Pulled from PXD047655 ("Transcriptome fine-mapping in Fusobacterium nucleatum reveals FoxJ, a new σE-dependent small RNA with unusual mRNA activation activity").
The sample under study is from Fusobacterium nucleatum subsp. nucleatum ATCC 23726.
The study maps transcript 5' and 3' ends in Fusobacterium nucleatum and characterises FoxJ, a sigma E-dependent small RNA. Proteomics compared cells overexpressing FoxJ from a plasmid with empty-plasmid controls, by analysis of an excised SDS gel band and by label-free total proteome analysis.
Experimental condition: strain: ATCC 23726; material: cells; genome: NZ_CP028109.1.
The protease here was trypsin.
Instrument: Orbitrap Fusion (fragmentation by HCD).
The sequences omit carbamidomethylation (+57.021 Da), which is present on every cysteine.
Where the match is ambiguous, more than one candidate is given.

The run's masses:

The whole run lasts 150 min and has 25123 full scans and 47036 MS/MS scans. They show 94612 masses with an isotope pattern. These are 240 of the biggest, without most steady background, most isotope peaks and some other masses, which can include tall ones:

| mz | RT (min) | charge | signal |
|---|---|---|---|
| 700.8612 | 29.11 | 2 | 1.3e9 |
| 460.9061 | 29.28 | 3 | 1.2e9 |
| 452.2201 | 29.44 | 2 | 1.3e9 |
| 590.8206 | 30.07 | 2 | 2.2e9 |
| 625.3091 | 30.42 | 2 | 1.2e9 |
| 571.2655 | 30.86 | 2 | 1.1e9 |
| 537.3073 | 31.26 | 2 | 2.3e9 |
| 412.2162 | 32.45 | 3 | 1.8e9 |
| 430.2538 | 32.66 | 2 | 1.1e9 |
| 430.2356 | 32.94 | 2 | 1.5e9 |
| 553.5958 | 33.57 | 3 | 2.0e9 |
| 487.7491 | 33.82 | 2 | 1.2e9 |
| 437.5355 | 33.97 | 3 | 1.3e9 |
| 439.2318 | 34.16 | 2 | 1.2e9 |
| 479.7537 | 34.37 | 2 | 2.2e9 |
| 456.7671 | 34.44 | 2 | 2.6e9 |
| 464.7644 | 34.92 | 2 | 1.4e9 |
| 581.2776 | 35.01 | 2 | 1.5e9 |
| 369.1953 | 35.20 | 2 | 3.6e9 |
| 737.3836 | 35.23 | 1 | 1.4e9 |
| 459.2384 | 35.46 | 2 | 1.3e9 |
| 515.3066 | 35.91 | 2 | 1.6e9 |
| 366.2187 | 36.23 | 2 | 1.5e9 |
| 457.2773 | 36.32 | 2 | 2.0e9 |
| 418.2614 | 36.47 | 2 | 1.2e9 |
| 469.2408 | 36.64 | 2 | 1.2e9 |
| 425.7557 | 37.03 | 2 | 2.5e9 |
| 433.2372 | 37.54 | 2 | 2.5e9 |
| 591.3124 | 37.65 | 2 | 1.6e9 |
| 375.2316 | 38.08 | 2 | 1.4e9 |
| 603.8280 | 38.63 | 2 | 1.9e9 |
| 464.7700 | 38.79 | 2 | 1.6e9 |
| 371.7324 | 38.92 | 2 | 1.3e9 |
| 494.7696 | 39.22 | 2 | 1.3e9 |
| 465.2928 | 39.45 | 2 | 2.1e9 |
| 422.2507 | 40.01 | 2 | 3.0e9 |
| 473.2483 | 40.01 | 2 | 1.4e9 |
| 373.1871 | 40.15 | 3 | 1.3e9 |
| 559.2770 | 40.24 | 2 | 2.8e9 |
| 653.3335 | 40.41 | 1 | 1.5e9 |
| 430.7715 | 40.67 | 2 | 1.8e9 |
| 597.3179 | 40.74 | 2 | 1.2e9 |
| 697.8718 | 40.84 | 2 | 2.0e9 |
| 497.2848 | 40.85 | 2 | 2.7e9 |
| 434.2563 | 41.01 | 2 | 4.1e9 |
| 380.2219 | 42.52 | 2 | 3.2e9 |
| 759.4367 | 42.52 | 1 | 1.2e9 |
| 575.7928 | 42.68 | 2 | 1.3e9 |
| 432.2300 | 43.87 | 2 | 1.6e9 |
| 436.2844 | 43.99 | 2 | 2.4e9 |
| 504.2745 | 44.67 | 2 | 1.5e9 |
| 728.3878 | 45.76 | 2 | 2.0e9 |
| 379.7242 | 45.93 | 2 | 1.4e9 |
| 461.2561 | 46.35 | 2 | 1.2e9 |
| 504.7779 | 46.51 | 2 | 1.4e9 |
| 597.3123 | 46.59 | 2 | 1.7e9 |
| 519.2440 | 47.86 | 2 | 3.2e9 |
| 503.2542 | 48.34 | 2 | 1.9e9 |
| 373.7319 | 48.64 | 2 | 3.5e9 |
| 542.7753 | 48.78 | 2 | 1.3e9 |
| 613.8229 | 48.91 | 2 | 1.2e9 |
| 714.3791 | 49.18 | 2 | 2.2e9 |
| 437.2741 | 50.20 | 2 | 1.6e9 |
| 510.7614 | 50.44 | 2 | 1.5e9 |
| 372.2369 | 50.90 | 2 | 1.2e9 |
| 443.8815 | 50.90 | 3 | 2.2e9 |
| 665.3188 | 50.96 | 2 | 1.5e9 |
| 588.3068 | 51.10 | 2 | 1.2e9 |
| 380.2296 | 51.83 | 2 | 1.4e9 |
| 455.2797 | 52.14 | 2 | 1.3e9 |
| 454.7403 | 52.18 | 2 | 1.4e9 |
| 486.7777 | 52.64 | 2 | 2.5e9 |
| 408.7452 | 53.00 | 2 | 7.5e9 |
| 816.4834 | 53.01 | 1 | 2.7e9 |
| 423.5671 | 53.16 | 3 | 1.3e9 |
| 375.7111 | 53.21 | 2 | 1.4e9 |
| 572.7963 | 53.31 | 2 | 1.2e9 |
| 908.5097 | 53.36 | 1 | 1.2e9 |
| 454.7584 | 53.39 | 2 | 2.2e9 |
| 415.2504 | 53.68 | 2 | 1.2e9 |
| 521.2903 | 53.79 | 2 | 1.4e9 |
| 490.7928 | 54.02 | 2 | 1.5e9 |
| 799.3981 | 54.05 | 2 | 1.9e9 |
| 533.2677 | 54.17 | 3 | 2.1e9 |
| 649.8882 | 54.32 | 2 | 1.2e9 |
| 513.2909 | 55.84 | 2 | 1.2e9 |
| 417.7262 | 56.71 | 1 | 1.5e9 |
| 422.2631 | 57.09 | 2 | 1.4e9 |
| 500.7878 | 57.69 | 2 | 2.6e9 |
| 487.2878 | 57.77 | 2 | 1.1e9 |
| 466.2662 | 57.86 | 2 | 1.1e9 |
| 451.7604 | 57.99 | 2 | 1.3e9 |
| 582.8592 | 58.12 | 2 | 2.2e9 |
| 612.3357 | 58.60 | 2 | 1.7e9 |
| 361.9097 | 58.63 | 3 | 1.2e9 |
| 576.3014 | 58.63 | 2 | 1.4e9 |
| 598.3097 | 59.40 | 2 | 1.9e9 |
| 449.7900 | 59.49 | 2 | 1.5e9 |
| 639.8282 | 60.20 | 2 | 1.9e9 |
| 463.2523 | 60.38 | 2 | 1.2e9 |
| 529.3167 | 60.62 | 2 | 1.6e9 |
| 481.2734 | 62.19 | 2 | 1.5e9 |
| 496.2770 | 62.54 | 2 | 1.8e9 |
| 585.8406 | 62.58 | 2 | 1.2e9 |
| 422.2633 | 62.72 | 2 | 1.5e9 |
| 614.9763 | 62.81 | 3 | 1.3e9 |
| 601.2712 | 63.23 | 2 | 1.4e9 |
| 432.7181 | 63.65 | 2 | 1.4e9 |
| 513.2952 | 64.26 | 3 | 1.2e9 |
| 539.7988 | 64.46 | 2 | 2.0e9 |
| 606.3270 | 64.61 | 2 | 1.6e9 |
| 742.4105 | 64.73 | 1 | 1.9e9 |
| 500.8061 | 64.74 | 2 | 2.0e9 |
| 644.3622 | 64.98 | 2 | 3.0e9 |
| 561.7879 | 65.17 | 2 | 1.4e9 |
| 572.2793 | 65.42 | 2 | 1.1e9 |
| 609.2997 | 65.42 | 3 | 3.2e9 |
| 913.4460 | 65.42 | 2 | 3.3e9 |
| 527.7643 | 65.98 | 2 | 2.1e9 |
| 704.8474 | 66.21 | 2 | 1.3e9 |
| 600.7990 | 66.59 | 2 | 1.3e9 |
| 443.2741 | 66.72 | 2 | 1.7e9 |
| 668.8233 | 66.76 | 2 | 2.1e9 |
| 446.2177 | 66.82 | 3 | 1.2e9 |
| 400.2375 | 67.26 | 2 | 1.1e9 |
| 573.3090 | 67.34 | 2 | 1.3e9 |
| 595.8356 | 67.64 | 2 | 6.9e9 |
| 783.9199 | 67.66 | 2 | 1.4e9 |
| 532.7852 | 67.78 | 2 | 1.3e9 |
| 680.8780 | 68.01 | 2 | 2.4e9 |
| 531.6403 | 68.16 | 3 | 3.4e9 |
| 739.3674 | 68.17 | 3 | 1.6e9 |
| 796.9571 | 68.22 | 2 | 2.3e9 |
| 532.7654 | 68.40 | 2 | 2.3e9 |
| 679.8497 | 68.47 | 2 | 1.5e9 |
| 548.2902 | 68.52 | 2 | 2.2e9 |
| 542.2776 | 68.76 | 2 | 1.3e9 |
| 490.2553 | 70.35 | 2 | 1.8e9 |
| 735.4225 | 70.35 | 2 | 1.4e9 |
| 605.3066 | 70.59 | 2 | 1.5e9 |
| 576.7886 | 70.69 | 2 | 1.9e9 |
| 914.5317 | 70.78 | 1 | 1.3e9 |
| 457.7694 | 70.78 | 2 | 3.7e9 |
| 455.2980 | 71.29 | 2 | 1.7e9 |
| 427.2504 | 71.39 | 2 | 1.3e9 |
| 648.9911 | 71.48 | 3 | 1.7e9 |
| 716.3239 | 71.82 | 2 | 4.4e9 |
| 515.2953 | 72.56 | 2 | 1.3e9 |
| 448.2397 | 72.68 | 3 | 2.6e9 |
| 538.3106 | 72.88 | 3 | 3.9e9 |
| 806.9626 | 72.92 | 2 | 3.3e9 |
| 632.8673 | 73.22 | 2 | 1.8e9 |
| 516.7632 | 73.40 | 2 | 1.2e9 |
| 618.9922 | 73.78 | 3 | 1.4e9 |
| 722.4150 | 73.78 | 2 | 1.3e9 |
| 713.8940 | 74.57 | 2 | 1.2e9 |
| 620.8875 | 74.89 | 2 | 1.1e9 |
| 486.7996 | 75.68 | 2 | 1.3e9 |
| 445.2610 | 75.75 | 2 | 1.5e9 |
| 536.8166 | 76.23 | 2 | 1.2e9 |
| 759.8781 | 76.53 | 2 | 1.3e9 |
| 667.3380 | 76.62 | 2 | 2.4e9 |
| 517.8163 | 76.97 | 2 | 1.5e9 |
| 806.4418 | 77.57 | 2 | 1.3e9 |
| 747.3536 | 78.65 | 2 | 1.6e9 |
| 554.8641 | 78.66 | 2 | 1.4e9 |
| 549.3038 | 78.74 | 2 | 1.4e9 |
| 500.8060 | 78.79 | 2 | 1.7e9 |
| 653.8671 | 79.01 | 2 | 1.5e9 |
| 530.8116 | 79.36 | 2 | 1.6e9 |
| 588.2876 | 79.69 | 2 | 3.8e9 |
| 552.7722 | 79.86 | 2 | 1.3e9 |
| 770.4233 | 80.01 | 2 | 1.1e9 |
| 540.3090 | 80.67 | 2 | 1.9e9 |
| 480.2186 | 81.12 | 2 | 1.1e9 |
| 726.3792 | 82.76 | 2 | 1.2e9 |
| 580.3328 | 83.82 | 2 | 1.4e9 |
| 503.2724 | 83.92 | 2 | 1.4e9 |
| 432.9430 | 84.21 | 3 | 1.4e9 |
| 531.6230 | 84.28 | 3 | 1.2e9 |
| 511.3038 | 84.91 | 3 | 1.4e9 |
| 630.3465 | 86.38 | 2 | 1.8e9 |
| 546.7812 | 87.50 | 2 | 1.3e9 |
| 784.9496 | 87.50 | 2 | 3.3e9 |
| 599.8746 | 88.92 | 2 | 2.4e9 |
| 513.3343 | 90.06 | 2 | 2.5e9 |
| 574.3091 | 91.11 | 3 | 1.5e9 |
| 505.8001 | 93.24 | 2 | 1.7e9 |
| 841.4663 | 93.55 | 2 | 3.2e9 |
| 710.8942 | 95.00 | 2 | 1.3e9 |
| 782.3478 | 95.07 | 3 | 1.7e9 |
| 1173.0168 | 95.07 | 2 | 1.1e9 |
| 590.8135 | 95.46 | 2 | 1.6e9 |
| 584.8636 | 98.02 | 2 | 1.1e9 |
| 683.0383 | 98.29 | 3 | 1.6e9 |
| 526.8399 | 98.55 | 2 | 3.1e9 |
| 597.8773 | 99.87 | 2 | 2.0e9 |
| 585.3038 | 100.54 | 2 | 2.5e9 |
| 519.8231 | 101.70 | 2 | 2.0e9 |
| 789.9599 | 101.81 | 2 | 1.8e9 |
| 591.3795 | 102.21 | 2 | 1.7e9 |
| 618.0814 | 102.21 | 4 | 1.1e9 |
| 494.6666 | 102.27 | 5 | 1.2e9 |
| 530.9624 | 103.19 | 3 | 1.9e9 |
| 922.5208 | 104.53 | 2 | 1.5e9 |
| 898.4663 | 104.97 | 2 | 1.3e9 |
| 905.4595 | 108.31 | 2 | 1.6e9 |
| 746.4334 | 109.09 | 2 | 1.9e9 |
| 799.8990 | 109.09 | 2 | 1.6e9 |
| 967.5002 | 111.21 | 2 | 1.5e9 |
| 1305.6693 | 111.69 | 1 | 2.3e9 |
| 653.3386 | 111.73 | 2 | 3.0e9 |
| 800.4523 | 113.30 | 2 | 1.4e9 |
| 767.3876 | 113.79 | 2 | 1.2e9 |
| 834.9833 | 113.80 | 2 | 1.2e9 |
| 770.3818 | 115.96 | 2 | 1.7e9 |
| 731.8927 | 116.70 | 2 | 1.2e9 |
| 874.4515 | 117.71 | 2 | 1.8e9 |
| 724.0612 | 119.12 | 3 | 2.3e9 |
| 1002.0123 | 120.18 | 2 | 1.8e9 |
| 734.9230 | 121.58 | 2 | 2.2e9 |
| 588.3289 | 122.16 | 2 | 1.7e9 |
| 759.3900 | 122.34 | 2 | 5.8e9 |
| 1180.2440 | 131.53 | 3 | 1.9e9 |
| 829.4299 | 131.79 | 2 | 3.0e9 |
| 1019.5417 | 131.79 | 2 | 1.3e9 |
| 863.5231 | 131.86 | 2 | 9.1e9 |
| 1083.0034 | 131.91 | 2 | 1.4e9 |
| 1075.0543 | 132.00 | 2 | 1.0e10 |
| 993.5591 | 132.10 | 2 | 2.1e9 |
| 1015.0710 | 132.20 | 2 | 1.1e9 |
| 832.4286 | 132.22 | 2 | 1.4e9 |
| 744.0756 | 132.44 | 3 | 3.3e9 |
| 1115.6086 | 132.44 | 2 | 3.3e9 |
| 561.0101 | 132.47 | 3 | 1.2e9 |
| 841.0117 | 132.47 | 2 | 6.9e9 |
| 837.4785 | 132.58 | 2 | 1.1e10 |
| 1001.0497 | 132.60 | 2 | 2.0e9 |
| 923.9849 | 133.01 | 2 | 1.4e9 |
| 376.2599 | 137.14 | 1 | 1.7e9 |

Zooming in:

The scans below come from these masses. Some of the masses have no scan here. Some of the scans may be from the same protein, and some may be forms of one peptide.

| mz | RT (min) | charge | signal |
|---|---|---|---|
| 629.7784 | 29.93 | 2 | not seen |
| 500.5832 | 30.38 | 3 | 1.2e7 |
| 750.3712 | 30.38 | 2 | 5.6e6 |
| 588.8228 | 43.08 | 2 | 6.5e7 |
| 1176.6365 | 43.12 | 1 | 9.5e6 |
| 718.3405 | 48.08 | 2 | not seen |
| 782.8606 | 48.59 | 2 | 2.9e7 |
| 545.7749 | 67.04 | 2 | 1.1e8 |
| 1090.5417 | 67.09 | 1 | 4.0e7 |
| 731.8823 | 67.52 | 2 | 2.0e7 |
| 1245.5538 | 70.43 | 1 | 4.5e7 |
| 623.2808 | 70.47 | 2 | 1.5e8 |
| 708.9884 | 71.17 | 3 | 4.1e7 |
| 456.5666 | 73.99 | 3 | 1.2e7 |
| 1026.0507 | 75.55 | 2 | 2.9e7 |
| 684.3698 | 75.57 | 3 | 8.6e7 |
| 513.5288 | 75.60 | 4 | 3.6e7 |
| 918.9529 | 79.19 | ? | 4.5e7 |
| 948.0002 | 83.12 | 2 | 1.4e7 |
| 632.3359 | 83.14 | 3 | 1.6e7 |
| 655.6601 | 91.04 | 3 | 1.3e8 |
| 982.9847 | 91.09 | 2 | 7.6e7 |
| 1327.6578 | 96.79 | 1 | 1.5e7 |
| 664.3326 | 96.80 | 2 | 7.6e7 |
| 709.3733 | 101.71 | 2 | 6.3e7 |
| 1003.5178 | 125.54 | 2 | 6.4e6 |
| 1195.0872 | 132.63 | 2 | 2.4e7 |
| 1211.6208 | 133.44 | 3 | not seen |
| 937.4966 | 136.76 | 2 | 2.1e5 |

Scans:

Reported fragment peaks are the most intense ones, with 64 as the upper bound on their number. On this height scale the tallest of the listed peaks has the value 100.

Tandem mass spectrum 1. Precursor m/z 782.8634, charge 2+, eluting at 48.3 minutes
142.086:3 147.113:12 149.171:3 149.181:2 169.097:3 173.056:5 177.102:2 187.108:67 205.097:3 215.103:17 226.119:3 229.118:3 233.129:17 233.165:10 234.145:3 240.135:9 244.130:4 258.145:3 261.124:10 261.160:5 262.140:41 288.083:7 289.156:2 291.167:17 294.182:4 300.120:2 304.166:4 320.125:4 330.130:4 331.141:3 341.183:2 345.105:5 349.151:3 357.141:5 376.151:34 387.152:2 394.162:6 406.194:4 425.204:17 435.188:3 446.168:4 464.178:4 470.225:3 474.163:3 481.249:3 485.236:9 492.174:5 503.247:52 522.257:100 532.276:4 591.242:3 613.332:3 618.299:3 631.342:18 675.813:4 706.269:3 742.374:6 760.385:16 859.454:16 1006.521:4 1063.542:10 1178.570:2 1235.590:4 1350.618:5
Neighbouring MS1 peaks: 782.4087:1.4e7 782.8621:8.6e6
First choice: DVDGDGFVEKPDGSK - high, 99%
Source protein: ABC transporter, substrate-binding protein, family 5 (HMPREF0397_1636, D5REK1)
Assignments:
187.108	a_2+
503.247	y_5+
631.342	y_6+
215.103	b_2+
291.167	y_3+
859.454	y_8+
760.385	y_7+
147.113	y_1+
1063.542	y_10+
485.236	y_5-H2O+
240.135	int. EK-H2O
288.083	int. DGD
742.374	y_7-H2O+
1350.618	y_13+
357.141	int. PDGS
173.056	int. DG
345.105	int. DGDG
304.166	int. GFV
330.130	b_3+
532.276	y_10++
675.813	y_13++
1006.521	y_9+
406.194	y_4+
320.125	int. DGF
1235.590	y_12+
258.145	int. EK
234.145	y_2+
613.332	y_6-H2O+
205.097	int. GF
618.299	y_12++
706.269	b_7+
470.225	int. EKPD
229.118	int. VE
341.183	int. KPD
177.102	int. GF-CO
387.152	b_4+
1178.570	y_11+

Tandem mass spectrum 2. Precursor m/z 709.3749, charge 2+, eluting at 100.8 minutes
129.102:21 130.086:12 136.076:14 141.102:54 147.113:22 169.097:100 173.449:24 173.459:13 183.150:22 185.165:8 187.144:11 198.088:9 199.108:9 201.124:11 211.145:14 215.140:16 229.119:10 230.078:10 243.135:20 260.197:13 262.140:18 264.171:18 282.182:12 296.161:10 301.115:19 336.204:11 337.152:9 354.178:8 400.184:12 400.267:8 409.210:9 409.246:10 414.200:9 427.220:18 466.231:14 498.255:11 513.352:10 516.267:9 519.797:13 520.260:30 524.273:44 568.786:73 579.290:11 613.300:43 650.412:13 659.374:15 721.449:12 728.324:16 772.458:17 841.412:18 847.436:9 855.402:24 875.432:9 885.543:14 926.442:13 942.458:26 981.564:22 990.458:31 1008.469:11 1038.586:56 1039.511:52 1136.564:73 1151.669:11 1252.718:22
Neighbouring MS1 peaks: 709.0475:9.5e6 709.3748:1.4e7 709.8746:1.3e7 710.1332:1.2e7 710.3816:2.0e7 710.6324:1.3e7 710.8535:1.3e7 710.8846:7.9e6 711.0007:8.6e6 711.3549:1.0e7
First choice: APIPPTLDFGFDK - high, 99%
Source protein: ABC transporter, substrate-binding protein, family 5 (HMPREF0397_1636, D5REK1)
Assignments:
169.097	b_2+
1136.564	y_10+
568.786	y_10++
141.102	a_2+
1039.511	y_9+
524.273	int. PPTLD
613.300	y_5+
520.260	y_9++
942.458	y_8+
147.113	y_1+
183.150	int. PI-CO
129.102	y_1-H2O+
264.171	b_3-H2O+
427.220	int. PTLD
841.412	y_7+
262.140	y_2+
215.140	int. TL
728.324	y_6+
466.231	y_4+
211.145	int. PI
130.086	y_1-NH3+
282.182	b_3+
187.144	int. TL-CO
201.124	int. LD-CO
296.161	int. PPT
229.119	int. LD
409.246	int. IPPT
199.108	int. PT
409.210	y_3+

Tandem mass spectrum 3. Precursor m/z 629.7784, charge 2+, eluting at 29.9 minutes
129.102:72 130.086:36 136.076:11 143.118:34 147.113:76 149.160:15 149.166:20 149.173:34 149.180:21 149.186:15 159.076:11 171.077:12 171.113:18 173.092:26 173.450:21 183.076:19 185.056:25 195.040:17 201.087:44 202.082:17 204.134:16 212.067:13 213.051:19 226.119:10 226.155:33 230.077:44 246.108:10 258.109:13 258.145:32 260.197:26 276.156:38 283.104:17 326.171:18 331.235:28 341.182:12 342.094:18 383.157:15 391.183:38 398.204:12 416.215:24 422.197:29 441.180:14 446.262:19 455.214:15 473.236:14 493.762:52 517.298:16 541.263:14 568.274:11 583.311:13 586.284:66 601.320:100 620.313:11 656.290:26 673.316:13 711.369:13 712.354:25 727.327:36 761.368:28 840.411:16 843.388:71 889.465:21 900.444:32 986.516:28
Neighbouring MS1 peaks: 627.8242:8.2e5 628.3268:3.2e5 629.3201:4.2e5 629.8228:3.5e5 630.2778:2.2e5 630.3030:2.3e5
First choice: DNEGNQPIDEK - fairly high, 90%
Source protein: Pyrrolidone-carboxylate peptidase (pcp, Q8RI83)
Assignments:
601.320	y_5+
147.113	y_1+
129.102	y_1-H2O+
230.077	b_2+
276.156	y_2+
391.183	y_3+
130.086	y_1-NH3+
900.444	y_8+
258.145	y_2-H2O+
712.354	y_6-NH3+
213.051	b_2-NH3+
326.171	int. PID
342.094	b_3-NH3+
202.082	a_2+
455.214	int. PIDE
583.311	y_5-H2O+
212.067	b_2-H2O+
711.369	y_6-H2O+

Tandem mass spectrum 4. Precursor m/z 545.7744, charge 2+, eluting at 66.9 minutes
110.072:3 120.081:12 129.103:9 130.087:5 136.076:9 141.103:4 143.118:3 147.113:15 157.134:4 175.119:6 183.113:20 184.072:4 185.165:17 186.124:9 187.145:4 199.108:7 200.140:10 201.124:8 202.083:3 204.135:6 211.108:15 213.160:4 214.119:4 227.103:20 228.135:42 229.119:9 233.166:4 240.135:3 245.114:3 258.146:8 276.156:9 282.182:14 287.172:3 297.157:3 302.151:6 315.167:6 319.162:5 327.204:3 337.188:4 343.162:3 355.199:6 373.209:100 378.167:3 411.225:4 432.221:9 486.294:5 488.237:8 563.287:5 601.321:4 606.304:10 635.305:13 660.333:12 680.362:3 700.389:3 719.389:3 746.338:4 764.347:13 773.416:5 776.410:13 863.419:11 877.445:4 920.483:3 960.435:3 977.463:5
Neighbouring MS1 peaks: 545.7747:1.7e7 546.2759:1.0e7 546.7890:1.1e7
First choice: LNVEFDPEK - high, 99%
Source protein: ABC transporter, substrate-binding protein, family 5 (HMPREF0397_1636, D5REK1)
Assignments:
373.209	y_3+
228.135	b_2+
227.103	int. PE
211.108	b_2-NH3+
147.113	y_1+
635.305	y_5+
764.347	y_6+
120.081	immonium F
863.419	y_7+
200.140	a_2+
129.103	y_1-H2O+
229.119	int. VE
186.124	int. NV-CO
276.156	y_2+
488.237	y_4+
258.146	y_2-H2O+
201.124	int. VE-CO
199.108	int. PE-CO
355.199	y_3-H2O+
130.087	y_1-NH3+
977.463	y_8+
746.338	y_6-H2O+
214.119	int. NV
327.204	b_3+
343.162	int. NVE
960.435	y_8-NH3+

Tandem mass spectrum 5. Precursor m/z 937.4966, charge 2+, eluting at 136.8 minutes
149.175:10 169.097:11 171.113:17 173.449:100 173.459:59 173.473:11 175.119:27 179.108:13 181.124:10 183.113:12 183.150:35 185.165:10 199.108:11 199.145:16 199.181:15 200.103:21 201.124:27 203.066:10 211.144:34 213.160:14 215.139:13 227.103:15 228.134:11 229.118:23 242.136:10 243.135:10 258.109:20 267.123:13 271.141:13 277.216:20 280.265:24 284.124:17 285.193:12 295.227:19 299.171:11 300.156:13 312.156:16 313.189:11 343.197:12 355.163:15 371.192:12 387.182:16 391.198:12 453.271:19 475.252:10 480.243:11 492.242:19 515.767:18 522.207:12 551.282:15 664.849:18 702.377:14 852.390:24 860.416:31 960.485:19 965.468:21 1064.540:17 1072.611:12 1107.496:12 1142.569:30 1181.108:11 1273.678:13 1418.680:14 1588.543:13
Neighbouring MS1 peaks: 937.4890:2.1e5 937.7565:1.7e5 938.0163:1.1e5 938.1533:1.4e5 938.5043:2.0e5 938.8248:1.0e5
First choice: not identified

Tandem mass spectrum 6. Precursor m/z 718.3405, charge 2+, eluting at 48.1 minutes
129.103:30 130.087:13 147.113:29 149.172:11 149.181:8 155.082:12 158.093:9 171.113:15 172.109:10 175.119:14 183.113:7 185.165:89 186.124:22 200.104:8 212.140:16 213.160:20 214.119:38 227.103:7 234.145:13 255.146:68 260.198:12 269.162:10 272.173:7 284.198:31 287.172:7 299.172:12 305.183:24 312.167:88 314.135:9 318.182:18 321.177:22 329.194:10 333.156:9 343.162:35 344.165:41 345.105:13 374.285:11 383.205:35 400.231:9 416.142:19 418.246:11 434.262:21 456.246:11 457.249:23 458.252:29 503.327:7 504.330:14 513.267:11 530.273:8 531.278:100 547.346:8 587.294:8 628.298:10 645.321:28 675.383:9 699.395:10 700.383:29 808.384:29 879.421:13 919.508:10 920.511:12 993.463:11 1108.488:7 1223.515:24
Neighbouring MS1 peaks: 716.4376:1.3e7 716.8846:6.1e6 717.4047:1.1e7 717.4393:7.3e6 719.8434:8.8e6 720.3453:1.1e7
First choice: LVDDNAYNPESAK - high, 99%
Source protein: ABC transporter, substrate-binding protein, family 5 (HMPREF0397_1636, D5REK1)
Assignments:
531.278	y_5+
185.165	a_2+
129.103	y_1-H2O+
147.113	y_1+
808.384	y_7+
645.321	y_6+
305.183	y_3+
1223.515	y_11+
213.160	b_2+
416.142	int. DDNA
879.421	y_8+
345.105	int. DDN
130.087	y_1-NH3+
513.267	y_5-H2O+
993.463	y_9+
628.298	b_6+
314.135	int. PES
1108.488	y_10+
287.172	y_3-H2O+

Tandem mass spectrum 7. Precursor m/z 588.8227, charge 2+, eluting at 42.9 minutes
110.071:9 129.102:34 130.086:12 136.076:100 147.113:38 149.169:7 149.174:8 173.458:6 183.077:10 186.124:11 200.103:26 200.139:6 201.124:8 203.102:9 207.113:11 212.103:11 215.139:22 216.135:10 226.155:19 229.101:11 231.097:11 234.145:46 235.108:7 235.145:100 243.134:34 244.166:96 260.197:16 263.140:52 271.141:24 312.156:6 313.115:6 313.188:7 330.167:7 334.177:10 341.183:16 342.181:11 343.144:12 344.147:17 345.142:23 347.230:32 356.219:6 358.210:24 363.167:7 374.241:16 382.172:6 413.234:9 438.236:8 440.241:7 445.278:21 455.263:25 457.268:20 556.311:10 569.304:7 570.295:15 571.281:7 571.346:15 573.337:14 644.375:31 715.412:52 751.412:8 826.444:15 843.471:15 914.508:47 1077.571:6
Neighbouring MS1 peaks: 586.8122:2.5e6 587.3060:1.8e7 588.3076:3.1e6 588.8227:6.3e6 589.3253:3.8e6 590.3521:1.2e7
First choice: VYAQAAQANLK - high, 99%
Source protein: ABC transporter, substrate-binding protein, family 5 (HMPREF0397_1636, D5REK1)
Assignments:
136.076	immonium Y
235.145	a_2+
715.412	y_7+
263.140	b_2+
914.508	y_9+
147.113	y_1+
129.102	y_1-H2O+
644.375	y_6+
200.103	int. AQ
358.210	y_7++
271.141	int. AQA
445.278	y_4+
260.197	y_2+
374.241	y_3+
826.444	y_8-NH3+
843.471	y_8+
573.337	y_5+
130.086	y_1-NH3+
207.113	int. YA-CO
334.177	b_3+
556.311	y_5-NH3+
363.167	int. YAQ
235.108	int. YA
1077.571	y_10+

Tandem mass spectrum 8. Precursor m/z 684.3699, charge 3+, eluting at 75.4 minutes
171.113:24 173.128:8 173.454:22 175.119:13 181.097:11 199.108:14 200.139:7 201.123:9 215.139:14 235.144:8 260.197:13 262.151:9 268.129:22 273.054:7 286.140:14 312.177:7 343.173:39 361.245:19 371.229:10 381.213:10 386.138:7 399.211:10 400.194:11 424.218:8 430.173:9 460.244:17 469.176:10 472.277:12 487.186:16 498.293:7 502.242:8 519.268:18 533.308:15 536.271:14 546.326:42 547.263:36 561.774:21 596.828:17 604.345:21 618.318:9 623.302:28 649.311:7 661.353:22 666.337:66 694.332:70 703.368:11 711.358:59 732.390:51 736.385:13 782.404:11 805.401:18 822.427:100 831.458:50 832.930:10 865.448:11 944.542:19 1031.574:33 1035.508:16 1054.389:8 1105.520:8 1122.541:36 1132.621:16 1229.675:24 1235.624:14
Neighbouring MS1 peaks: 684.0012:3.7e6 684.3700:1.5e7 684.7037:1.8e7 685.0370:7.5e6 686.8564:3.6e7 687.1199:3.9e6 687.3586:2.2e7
First choice: RADGFFKPTSIVADGQTLK - high, 99%
Source protein: ABC transporter, substrate-binding protein, family 5 (HMPREF0397_1636, D5REK1)
Assignments:
822.427	b_7+
694.332	b_6+
666.337	a_6+
732.390	y_7+
831.458	y_8+
546.326	y_5+
343.173	b_3+
547.263	b_5+
1031.574	y_10+
1229.675	y_12+
171.113	int. VA
661.353	y_6+
268.129	int. PTS-H2O
361.245	y_3+
944.542	y_9+
805.401	b_7-NH3+
519.268	a_5+
460.244	b_8++
1132.621	y_11+
199.108	int. PT
215.139	int. TL
286.140	int. PTS
260.197	y_2+
472.277	y_4-NH3+
400.194	b_4+
181.097	int. PT-H2O
371.229	int. SIVA
201.123	int. SI
173.128	int. SI-CO
498.293	int. PTSIV

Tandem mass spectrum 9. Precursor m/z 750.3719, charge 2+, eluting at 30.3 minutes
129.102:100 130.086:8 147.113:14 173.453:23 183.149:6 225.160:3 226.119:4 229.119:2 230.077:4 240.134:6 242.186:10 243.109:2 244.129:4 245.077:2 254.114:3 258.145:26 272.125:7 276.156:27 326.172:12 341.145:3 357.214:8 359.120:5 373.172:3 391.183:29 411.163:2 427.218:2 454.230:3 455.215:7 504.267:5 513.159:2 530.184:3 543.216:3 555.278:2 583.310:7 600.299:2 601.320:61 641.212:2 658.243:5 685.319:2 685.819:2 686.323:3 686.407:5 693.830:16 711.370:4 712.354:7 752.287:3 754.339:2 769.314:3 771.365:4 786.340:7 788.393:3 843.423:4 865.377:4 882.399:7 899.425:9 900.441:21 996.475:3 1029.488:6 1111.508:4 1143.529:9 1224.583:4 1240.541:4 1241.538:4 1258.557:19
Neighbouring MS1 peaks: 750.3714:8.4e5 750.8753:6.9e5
Against scan 3, the neutral mass is about 241.19 Da heavier. The peaks in common include scan 3's y_1+, y_2+, y_3+, y_5+ and y_8+.
First choice: IKDNEGNQPIDEK - high, 99%
Source protein: Pyrrolidone-carboxylate peptidase (pcp, Q8RI83)
Assignments:
129.102	y_1-H2O+
601.320	y_5+
391.183	y_3+
276.156	y_2+
258.145	y_2-H2O+
900.441	y_8+
1258.557	y_11+
693.830	y_12++
147.113	y_1+
326.172	int. PID
242.186	b_2+
899.425	b_8+
1143.529	y_10+
130.086	y_1-NH3+
357.214	b_3+
882.399	b_8-NH3+
455.215	int. PIDE
712.354	y_6-NH3+
583.310	y_5-H2O+
1029.488	y_9+
359.120	int. DNE
504.267	y_4+
1241.538	y_11-NH3+
843.423	y_7+
244.129	int. KD
711.370	y_6-H2O+
226.119	int. QP
1224.583	b_11+
771.365	b_7+
1240.541	y_11-H2O+
230.077	int. DN
373.172	y_3-H2O+
454.230	b_4-NH3+
686.323	y_12-NH3++ M+2
996.475	b_9+
225.160	b_2-NH3+
245.077	int. DE
754.339	b_7-NH3+
685.819	y_12-NH3++ M+1
229.119	int. ID
555.278	b_10++
600.299	b_5+
685.319	y_12-NH3++
243.109	int. NQ

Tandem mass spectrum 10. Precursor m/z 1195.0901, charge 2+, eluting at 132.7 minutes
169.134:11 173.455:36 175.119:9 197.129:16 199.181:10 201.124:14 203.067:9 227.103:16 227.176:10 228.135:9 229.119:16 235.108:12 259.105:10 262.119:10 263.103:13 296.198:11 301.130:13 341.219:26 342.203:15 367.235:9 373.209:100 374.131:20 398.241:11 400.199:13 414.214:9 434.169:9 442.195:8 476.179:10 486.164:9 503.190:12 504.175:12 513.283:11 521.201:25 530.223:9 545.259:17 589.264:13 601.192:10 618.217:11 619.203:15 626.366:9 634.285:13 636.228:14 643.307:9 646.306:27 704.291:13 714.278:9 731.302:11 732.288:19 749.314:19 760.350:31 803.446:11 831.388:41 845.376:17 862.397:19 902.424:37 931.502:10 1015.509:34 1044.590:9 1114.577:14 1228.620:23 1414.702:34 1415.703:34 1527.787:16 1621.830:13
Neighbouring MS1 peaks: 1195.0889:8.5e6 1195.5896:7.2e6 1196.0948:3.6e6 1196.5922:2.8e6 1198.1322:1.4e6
First choice: DSGNFDLLIWNVLAANTGDPEK - high, 99%
Source protein: ABC transporter, substrate-binding protein, family 5 (HMPREF0397_1636, D5REK1)
Assignments:
373.209	y_3+
831.388	y_8+
902.424	y_9+
1415.703	y_13+ M+1
1015.509	y_10+
1414.702	y_13+
760.350	y_7+
646.306	y_6+
521.201	b_5+
1228.620	y_12+
374.131	b_4+
732.288	b_7-NH3+
749.314	b_7+
862.397	b_8+
845.376	b_8-NH3+
545.259	y_5+
229.119	int. DL
1527.787	y_14+
227.103	int. PE
619.203	b_6-NH3+
342.203	int. DLL
201.124	int. DL-CO
636.228	b_6+
1114.577	y_11+
400.199	int. WNV
301.130	int. WN
263.103	int. FD
504.175	b_5-NH3+
503.190	b_5-H2O+
235.108	int. FD-CO
618.217	b_6-H2O+
513.283	int. IWNV
731.302	b_7-H2O+
398.241	int. NVLA
227.176	int. LL
259.105	int. SGN
199.181	int. LL-CO
262.119	int. NF
203.067	b_2+
434.169	int. GNFD
414.214	int. IWN

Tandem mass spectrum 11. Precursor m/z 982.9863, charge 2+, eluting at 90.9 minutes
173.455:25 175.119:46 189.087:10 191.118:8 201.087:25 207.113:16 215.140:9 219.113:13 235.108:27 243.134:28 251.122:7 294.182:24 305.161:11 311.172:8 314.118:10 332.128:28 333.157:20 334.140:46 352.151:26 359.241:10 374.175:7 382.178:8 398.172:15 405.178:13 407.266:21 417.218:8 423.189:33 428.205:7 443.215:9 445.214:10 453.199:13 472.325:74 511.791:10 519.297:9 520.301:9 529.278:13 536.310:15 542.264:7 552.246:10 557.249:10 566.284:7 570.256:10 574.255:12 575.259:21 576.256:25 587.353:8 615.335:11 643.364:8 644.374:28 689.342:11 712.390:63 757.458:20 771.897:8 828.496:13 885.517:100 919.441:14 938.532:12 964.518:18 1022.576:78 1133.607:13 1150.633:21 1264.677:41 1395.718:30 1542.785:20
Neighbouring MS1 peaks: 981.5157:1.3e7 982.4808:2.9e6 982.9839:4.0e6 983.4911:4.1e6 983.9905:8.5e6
First choice: STYAFMNQHGALGDLALR - high, 99%
Source protein: ABC transporter, substrate-binding protein, family 5 (HMPREF0397_1636, D5REK1)
Assignments:
885.517	y_9+
1022.576	y_10+
472.325	y_4+
175.119	y_1+
334.140	b_3-H2O+
1264.677	y_12+
423.189	b_4+
1395.718	y_13+
644.374	y_6+
235.108	int. YA
352.151	b_3+
1150.633	y_11+
1542.785	y_14+
757.458	y_7+
207.113	int. YA-CO
828.496	y_8+
1133.607	y_11-NH3+
405.178	b_4-H2O+
219.113	int. AF
570.256	b_5+
552.246	b_5-H2O+
189.087	b_2+
359.241	y_3+
511.791	y_10++
771.897	y_14++
191.118	int. AF-CO
382.178	int. YAF
587.353	y_5+
542.264	a_5+

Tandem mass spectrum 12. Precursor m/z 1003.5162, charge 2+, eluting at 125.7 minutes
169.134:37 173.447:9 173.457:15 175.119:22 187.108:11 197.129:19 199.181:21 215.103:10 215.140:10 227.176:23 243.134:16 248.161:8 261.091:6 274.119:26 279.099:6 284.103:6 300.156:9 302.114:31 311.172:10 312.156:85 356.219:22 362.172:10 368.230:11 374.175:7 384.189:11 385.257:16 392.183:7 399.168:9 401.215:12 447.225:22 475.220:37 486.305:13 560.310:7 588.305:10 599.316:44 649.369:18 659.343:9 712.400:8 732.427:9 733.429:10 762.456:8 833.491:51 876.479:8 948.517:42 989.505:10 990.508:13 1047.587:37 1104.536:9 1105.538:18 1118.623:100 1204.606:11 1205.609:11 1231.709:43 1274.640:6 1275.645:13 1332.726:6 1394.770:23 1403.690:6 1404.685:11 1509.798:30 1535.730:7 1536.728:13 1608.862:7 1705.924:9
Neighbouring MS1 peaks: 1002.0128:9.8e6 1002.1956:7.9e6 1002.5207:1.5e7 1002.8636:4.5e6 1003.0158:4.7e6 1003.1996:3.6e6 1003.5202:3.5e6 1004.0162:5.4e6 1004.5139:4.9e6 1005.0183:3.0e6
First choice: no peptide assigned
Several fragments fit a peptide of similar m/z: DWPVDYIAVDAIYTPIR (2+), giving y_1+ 175.119, b_2+ 302.114, y_3+ 385.257, b_3+ 399.168, y_4+ 486.305, y_5+ 649.369, y_6+ 762.456, y_7+ 833.491, y_8+ 948.517, y_9+ 1047.587, y_10+ 1118.623, y_11+ 1231.709, y_12+ 1394.770, y_13+ 1509.798, y_14+ 1608.862, y_15+ 1705.924

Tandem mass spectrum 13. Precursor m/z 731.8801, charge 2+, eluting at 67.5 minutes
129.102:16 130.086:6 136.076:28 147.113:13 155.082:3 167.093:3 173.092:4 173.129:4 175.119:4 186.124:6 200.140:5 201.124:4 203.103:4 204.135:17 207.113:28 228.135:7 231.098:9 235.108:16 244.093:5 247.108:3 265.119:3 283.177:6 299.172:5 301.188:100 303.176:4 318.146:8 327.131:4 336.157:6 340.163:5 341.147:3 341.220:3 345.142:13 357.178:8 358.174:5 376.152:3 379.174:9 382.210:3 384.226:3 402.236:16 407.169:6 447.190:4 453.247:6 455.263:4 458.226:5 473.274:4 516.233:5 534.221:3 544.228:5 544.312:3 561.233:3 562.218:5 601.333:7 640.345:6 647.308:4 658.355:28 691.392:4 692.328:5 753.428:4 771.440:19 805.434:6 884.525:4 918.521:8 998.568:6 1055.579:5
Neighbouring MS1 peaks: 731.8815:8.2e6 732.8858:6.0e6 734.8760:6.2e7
First choice: AYTENLLGGAATPGK - high, 99%
Source protein: ABC transporter, substrate-binding protein, family 5 (HMPREF0397_1636, D5REK1)
Assignments:
301.188	y_3+
658.355	y_8+
136.076	immonium Y
207.113	a_2+
771.440	y_9+
204.135	y_2+
235.108	b_2+
129.102	y_1-H2O+
402.236	y_4+
345.142	int. TEN
147.113	y_1+
231.098	int. TE
357.178	int. ENL
318.146	b_3-H2O+
228.135	int. NL
601.333	y_7+
336.157	b_3+
283.177	y_3-H2O+
186.124	y_2-H2O+
640.345	y_8-H2O+
130.086	y_1-NH3+
998.568	y_11+
458.226	int. TENL
299.172	int. LGGA
244.093	int. EN
692.328	b_6+
562.218	b_5-NH3+
200.140	int. NL-CO
173.092	int. AT
884.525	y_10+
455.263	y_5-H2O+
753.428	y_9-H2O+
203.103	int. TE-CO
447.190	b_4-H2O+
327.131	int. TEN-H2O
473.274	y_5+
561.233	b_5-H2O+
247.108	int. YT-H2O
155.082	int. PG
384.226	y_4-H2O+
341.220	int. NLL
265.119	int. YT
544.312	y_6+

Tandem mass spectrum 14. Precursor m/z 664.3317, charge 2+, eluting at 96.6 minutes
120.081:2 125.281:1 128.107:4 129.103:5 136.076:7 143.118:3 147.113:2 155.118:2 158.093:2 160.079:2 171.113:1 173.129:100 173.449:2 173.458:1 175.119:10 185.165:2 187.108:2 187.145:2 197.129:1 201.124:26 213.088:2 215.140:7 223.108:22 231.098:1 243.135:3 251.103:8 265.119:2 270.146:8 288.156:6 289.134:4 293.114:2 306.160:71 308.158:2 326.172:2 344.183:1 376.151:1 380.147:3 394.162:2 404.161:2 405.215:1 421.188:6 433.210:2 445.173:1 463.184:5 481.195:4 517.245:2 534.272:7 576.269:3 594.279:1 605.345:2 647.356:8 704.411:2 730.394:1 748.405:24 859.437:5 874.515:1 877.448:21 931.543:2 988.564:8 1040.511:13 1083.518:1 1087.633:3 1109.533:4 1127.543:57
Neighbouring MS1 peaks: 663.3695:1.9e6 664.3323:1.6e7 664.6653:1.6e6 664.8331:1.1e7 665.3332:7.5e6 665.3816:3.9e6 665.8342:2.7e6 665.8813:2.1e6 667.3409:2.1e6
First choice: TVSYETLLDMR - high, 99%
Source protein: ABC transporter, substrate-binding protein, family 5 (HMPREF0397_1636, D5REK1)
Assignments:
173.129	a_2+
306.160	y_2+
1127.543	y_9+
201.124	b_2+
748.405	y_6+
223.108	int. SY-CO
877.448	y_7+
1040.511	y_8+
175.119	y_1+
251.103	int. SY
270.146	b_3-H2O+
647.356	y_5+
136.076	immonium Y
215.140	int. TL
534.272	y_4+
421.188	y_3+
288.156	b_3+
859.437	y_7-H2O+
1109.533	y_9-H2O+
481.195	int. SYET
289.134	y_2-NH3+
380.147	int. SYE
404.161	y_3-NH3+
213.088	int. ET-H2O
293.114	int. YE
394.162	int. YET
326.172	int. ETL-H2O
187.145	int. TL-CO
187.108	int. VS
265.119	int. YE-CO
517.245	y_4-NH3+
158.093	y_1-NH3+
433.210	b_4-H2O+
376.151	int. YET-H2O
197.129	int. TL-H2O
231.098	int. ET
344.183	int. ETL
730.394	y_6-H2O+

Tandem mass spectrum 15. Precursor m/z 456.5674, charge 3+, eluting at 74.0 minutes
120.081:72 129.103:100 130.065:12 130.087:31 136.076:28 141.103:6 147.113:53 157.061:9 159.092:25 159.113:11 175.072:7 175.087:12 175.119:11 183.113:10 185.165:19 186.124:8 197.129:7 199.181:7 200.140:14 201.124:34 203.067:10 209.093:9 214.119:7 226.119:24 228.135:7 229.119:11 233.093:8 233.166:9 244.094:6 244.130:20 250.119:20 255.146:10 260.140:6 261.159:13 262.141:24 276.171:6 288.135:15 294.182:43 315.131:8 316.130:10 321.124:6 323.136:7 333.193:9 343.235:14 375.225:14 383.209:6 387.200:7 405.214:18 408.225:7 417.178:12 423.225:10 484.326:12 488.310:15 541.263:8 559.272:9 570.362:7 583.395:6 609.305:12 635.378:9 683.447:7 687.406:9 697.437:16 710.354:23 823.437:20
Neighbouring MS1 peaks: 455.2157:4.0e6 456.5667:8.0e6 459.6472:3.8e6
First choice: VSDDKLTWEFK - high, 99%
Source protein: ABC transporter, substrate-binding protein, family 5 (HMPREF0397_1636, D5REK1)
Assignments:
129.103	y_1-H2O+
120.081	immonium F
147.113	y_1+
294.182	y_2+
130.087	y_1-NH3+
159.092	immonium W
710.354	y_5+
823.437	y_6+
405.214	y_3-H2O+
343.235	int. KLT
609.305	y_4+
417.178	int. TWE
159.113	a_2+
423.225	y_3+
276.171	y_2-H2O+

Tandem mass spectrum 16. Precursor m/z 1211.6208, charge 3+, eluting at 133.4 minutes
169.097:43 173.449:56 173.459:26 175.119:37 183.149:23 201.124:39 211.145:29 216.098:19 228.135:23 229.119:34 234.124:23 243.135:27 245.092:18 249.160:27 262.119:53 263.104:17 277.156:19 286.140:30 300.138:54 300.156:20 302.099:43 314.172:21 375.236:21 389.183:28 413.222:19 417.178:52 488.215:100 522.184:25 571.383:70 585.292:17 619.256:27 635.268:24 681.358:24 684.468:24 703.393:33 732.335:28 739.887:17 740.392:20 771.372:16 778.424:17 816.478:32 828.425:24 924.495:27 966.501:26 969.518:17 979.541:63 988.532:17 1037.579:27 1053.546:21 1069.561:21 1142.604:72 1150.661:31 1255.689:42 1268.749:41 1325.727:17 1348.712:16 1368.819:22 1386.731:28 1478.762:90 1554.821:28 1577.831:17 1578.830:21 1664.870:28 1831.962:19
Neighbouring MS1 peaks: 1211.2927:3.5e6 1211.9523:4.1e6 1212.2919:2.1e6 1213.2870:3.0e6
First choice: no peptide assigned

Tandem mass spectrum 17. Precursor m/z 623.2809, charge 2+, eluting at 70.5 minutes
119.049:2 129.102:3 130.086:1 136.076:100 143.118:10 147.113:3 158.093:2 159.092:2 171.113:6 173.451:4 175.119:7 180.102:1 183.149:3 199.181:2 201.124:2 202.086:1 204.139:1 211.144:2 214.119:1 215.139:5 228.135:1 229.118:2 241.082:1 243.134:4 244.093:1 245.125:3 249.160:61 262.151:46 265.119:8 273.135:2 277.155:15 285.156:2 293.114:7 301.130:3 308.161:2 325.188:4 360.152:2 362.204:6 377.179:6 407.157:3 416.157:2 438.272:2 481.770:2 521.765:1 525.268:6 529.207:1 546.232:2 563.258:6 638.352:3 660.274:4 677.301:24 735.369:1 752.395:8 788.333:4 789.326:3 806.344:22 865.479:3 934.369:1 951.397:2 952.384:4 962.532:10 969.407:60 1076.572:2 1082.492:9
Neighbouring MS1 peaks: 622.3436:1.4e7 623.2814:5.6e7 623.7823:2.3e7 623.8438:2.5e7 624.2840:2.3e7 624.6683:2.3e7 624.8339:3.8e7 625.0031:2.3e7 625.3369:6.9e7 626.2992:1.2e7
First choice: YLYENWDSR - high, 99%
Source protein: ABC transporter, substrate-binding protein, family 5 (HMPREF0397_1636, D5REK1)
Assignments:
136.076	immonium Y
249.160	a_2+
969.407	y_7+
262.151	y_2+
677.301	y_5+
806.344	y_6+
277.155	b_2+
1082.492	y_8+
265.119	int. YE-CO
175.119	y_1+
293.114	int. YE
377.179	y_3+
563.258	y_4+
788.333	y_6-H2O+
660.274	y_5-NH3+
952.384	y_7-NH3+
407.157	int. YEN
301.130	int. NW
245.125	y_2-NH3+
158.093	y_1-NH3+
951.397	y_7-H2O+
273.135	int. NW-CO
546.232	y_4-NH3+
360.152	y_3-NH3+
159.092	immonium W
416.157	int. NWD
244.093	int. EN

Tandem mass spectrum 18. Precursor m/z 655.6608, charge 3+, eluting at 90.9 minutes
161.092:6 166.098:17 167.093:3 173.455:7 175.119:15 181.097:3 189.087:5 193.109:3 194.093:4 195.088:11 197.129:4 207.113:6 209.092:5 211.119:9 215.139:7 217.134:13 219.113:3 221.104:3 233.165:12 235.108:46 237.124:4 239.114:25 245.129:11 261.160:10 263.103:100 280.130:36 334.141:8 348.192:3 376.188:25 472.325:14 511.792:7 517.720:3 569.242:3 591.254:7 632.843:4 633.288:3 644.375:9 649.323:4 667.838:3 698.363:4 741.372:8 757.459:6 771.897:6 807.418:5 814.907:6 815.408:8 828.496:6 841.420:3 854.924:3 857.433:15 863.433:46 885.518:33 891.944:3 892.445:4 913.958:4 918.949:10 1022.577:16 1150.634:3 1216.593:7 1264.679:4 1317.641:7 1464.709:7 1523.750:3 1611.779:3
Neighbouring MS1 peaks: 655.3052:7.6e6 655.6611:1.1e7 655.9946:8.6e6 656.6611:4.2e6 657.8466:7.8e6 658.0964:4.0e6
The same neutral mass as scan 11, at another charge and at about the same time. Recurring here: that scan's y_7+, y_8+, y_9+, y_10+, y_10++, y_11+, y_12+ and y_14++.
First choice: STYAFMNQHGALGDLALR - high, 99%
Source protein: ABC transporter, substrate-binding protein, family 5 (HMPREF0397_1636, D5REK1)
Assignments:
885.518	y_9+
1022.577	y_10+
175.119	y_1+
472.325	y_4+
644.375	y_6+
334.141	b_3-H2O+
511.792	y_10++
757.459	y_7+
771.897	y_14++
828.496	y_8+
161.092	a_2+
189.087	b_2+
807.418	y_15++
1264.679	y_12+
698.363	y_13++
632.843	y_12++
1150.634	y_11+
569.242	b_10++

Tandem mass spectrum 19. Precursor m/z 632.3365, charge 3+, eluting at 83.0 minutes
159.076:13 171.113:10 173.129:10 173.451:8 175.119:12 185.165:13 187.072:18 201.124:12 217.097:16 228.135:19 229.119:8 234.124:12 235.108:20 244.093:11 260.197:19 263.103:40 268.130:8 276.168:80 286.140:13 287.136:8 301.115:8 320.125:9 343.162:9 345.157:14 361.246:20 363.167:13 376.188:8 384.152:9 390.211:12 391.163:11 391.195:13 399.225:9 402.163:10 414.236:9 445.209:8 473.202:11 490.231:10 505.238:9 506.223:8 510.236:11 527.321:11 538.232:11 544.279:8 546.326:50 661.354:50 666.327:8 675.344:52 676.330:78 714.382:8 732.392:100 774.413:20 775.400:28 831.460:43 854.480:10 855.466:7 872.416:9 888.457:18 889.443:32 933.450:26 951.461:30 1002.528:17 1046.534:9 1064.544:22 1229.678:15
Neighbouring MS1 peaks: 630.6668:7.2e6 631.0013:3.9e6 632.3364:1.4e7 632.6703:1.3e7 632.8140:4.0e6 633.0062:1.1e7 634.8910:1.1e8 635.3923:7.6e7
Compared with scan 8, this peptide measures about 156.10 Da lighter. Shared peaks include scan 8's y_2+, y_3+, y_5+, y_6+, y_7+, y_8+ and y_12+. Shifted by that mass: that scan's b_3+ to 187.072 (b_2+ here), b_4+ to 244.093 (b_3+ here), b_5+ to 391.163 (b_4+ here), b_6+ to 538.232 (b_5+ here), b_7+ to 666.327 (b_6+ here).
First choice: ADGFFKPTSIVADGQTLK - high, 99%
Source protein: ABC transporter, substrate-binding protein, family 5 (HMPREF0397_1636, D5REK1)
Assignments:
732.392	y_7+
675.344	b_13++
546.326	y_5+
661.354	y_6+
831.460	y_8+
951.461	b_9+
933.450	b_9-H2O+
1064.544	b_10+
361.246	y_3+
260.197	y_2+
187.072	b_2+
1229.678	y_12+
363.167	a_4+
159.076	a_2+
286.140	int. PTS
201.124	int. SI
244.093	b_3+
510.236	a_5+
538.232	b_5+
391.163	b_4+
171.113	int. VA
402.163	int. DGQT
173.129	int. SI-CO
414.236	int. KPTS
320.125	int. DGF
399.225	int. PTSI
1046.534	b_10-H2O+
343.162	int. VADG
301.115	int. DGQ
287.136	int. GQT
268.130	int. PTS-H2O
666.327	b_6+
714.382	y_7-H2O+

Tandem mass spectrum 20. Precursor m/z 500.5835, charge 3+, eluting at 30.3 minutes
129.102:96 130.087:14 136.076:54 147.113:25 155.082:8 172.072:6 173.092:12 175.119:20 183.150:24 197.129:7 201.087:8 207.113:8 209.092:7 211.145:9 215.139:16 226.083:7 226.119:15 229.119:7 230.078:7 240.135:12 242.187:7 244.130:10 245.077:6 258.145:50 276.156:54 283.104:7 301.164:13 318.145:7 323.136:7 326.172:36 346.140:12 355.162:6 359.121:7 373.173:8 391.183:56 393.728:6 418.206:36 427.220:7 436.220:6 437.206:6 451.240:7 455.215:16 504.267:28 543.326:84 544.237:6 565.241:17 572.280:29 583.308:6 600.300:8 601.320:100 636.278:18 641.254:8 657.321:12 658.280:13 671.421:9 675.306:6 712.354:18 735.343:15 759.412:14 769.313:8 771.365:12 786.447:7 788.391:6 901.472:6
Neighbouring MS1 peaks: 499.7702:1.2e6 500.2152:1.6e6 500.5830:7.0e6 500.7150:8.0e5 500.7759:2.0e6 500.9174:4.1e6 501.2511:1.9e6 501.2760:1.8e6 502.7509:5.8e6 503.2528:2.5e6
The same neutral mass as scan 9, in a different charge state and at about the same time. Recurring here: that scan's b_2+, b_5+, b_7+, y_1+, y_2+, y_3+, y_4+ and y_5+.
First choice: IKDNEGNQPIDEK - high, 99%
Source protein: Pyrrolidone-carboxylate peptidase (pcp, Q8RI83)
Assignments:
601.320	y_5+
129.102	y_1-H2O+
391.183	y_3+
276.156	y_2+
258.145	y_2-H2O+
326.172	int. PID
504.267	y_4+
147.113	y_1+
712.354	y_6-NH3+
455.215	int. PIDE
130.087	y_1-NH3+
301.164	y_5++
771.365	b_7+
657.321	b_6+
373.173	y_3-H2O+
600.300	b_5+
359.121	int. DNE
242.187	b_2+
583.308	y_5-H2O+

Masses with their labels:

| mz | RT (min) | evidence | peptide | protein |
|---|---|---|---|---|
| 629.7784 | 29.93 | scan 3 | DNEGNQPIDEK | pcp |
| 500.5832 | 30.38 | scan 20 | IKDNEGNQPIDEK | pcp |
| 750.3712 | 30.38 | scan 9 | IKDNEGNQPIDEK | pcp |
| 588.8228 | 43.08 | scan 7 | VYAQAAQANLK | ABC transporter, substrate-binding protein, family 5 (D5REK1) |
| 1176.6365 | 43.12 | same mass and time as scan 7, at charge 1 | VYAQAAQANLK | ABC transporter, substrate-binding protein, family 5 (D5REK1) |
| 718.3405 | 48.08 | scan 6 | LVDDNAYNPESAK | ABC transporter, substrate-binding protein, family 5 (D5REK1) |
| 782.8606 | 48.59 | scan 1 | DVDGDGFVEKPDGSK | ABC transporter, substrate-binding protein, family 5 (D5REK1) |
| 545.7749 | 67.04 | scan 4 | LNVEFDPEK | ABC transporter, substrate-binding protein, family 5 (D5REK1) |
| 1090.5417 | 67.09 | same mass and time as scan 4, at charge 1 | LNVEFDPEK | ABC transporter, substrate-binding protein, family 5 (D5REK1) |
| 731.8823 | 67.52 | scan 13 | AYTENLLGGAATPGK | ABC transporter, substrate-binding protein, family 5 (D5REK1) |
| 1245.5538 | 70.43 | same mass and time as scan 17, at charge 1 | YLYENWDSR | ABC transporter, substrate-binding protein, family 5 (D5REK1) |
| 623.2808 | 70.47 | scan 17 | YLYENWDSR | ABC transporter, substrate-binding protein, family 5 (D5REK1) |
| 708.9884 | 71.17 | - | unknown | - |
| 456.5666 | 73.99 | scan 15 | VSDDKLTWEFK | ABC transporter, substrate-binding protein, family 5 (D5REK1) |
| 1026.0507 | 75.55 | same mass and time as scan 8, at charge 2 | RADGFFKPTSIVADGQTLK | ABC transporter, substrate-binding protein, family 5 (D5REK1) |
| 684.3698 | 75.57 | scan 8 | RADGFFKPTSIVADGQTLK | ABC transporter, substrate-binding protein, family 5 (D5REK1) |
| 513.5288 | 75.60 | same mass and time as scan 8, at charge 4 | RADGFFKPTSIVADGQTLK | ABC transporter, substrate-binding protein, family 5 (D5REK1) |
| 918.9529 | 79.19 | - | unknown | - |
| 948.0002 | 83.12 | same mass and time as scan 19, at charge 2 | ADGFFKPTSIVADGQTLK | ABC transporter, substrate-binding protein, family 5 (D5REK1) |
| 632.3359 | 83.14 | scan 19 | ADGFFKPTSIVADGQTLK | ABC transporter, substrate-binding protein, family 5 (D5REK1) |
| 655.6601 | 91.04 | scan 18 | STYAFMNQHGALGDLALR | ABC transporter, substrate-binding protein, family 5 (D5REK1) |
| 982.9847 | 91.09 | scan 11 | STYAFMNQHGALGDLALR | ABC transporter, substrate-binding protein, family 5 (D5REK1) |
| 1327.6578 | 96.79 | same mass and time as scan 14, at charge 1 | TVSYETLLDMR | ABC transporter, substrate-binding protein, family 5 (D5REK1) |
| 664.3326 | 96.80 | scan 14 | TVSYETLLDMR | ABC transporter, substrate-binding protein, family 5 (D5REK1) |
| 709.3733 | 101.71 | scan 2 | APIPPTLDFGFDK | ABC transporter, substrate-binding protein, family 5 (D5REK1) |
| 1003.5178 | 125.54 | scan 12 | unknown | - |
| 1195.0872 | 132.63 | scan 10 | DSGNFDLLIWNVLAANTGDPEK | ABC transporter, substrate-binding protein, family 5 (D5REK1) |
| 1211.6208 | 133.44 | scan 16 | unknown | - |
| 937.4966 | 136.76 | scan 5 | unknown | - |

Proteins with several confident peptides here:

- Scans 1, 2, 4, 6, 7, 8, 10, 11, 13, 14, 15, 17, 18 and 19: 13 peptides of ABC transporter, substrate-binding protein, family 5 (HMPREF0397_1636, D5REK1). These scans cover residues 94-104, 135-153, 274-291, 302-342, 352-366, 382-392, 402-443 and 463-471 of its 526 residues.
- Scans 3, 9 and 20: 2 peptides of Pyrrolidone-carboxylate peptidase (pcp, Q8RI83). These scans cover residues 90-102 of its 214 residues.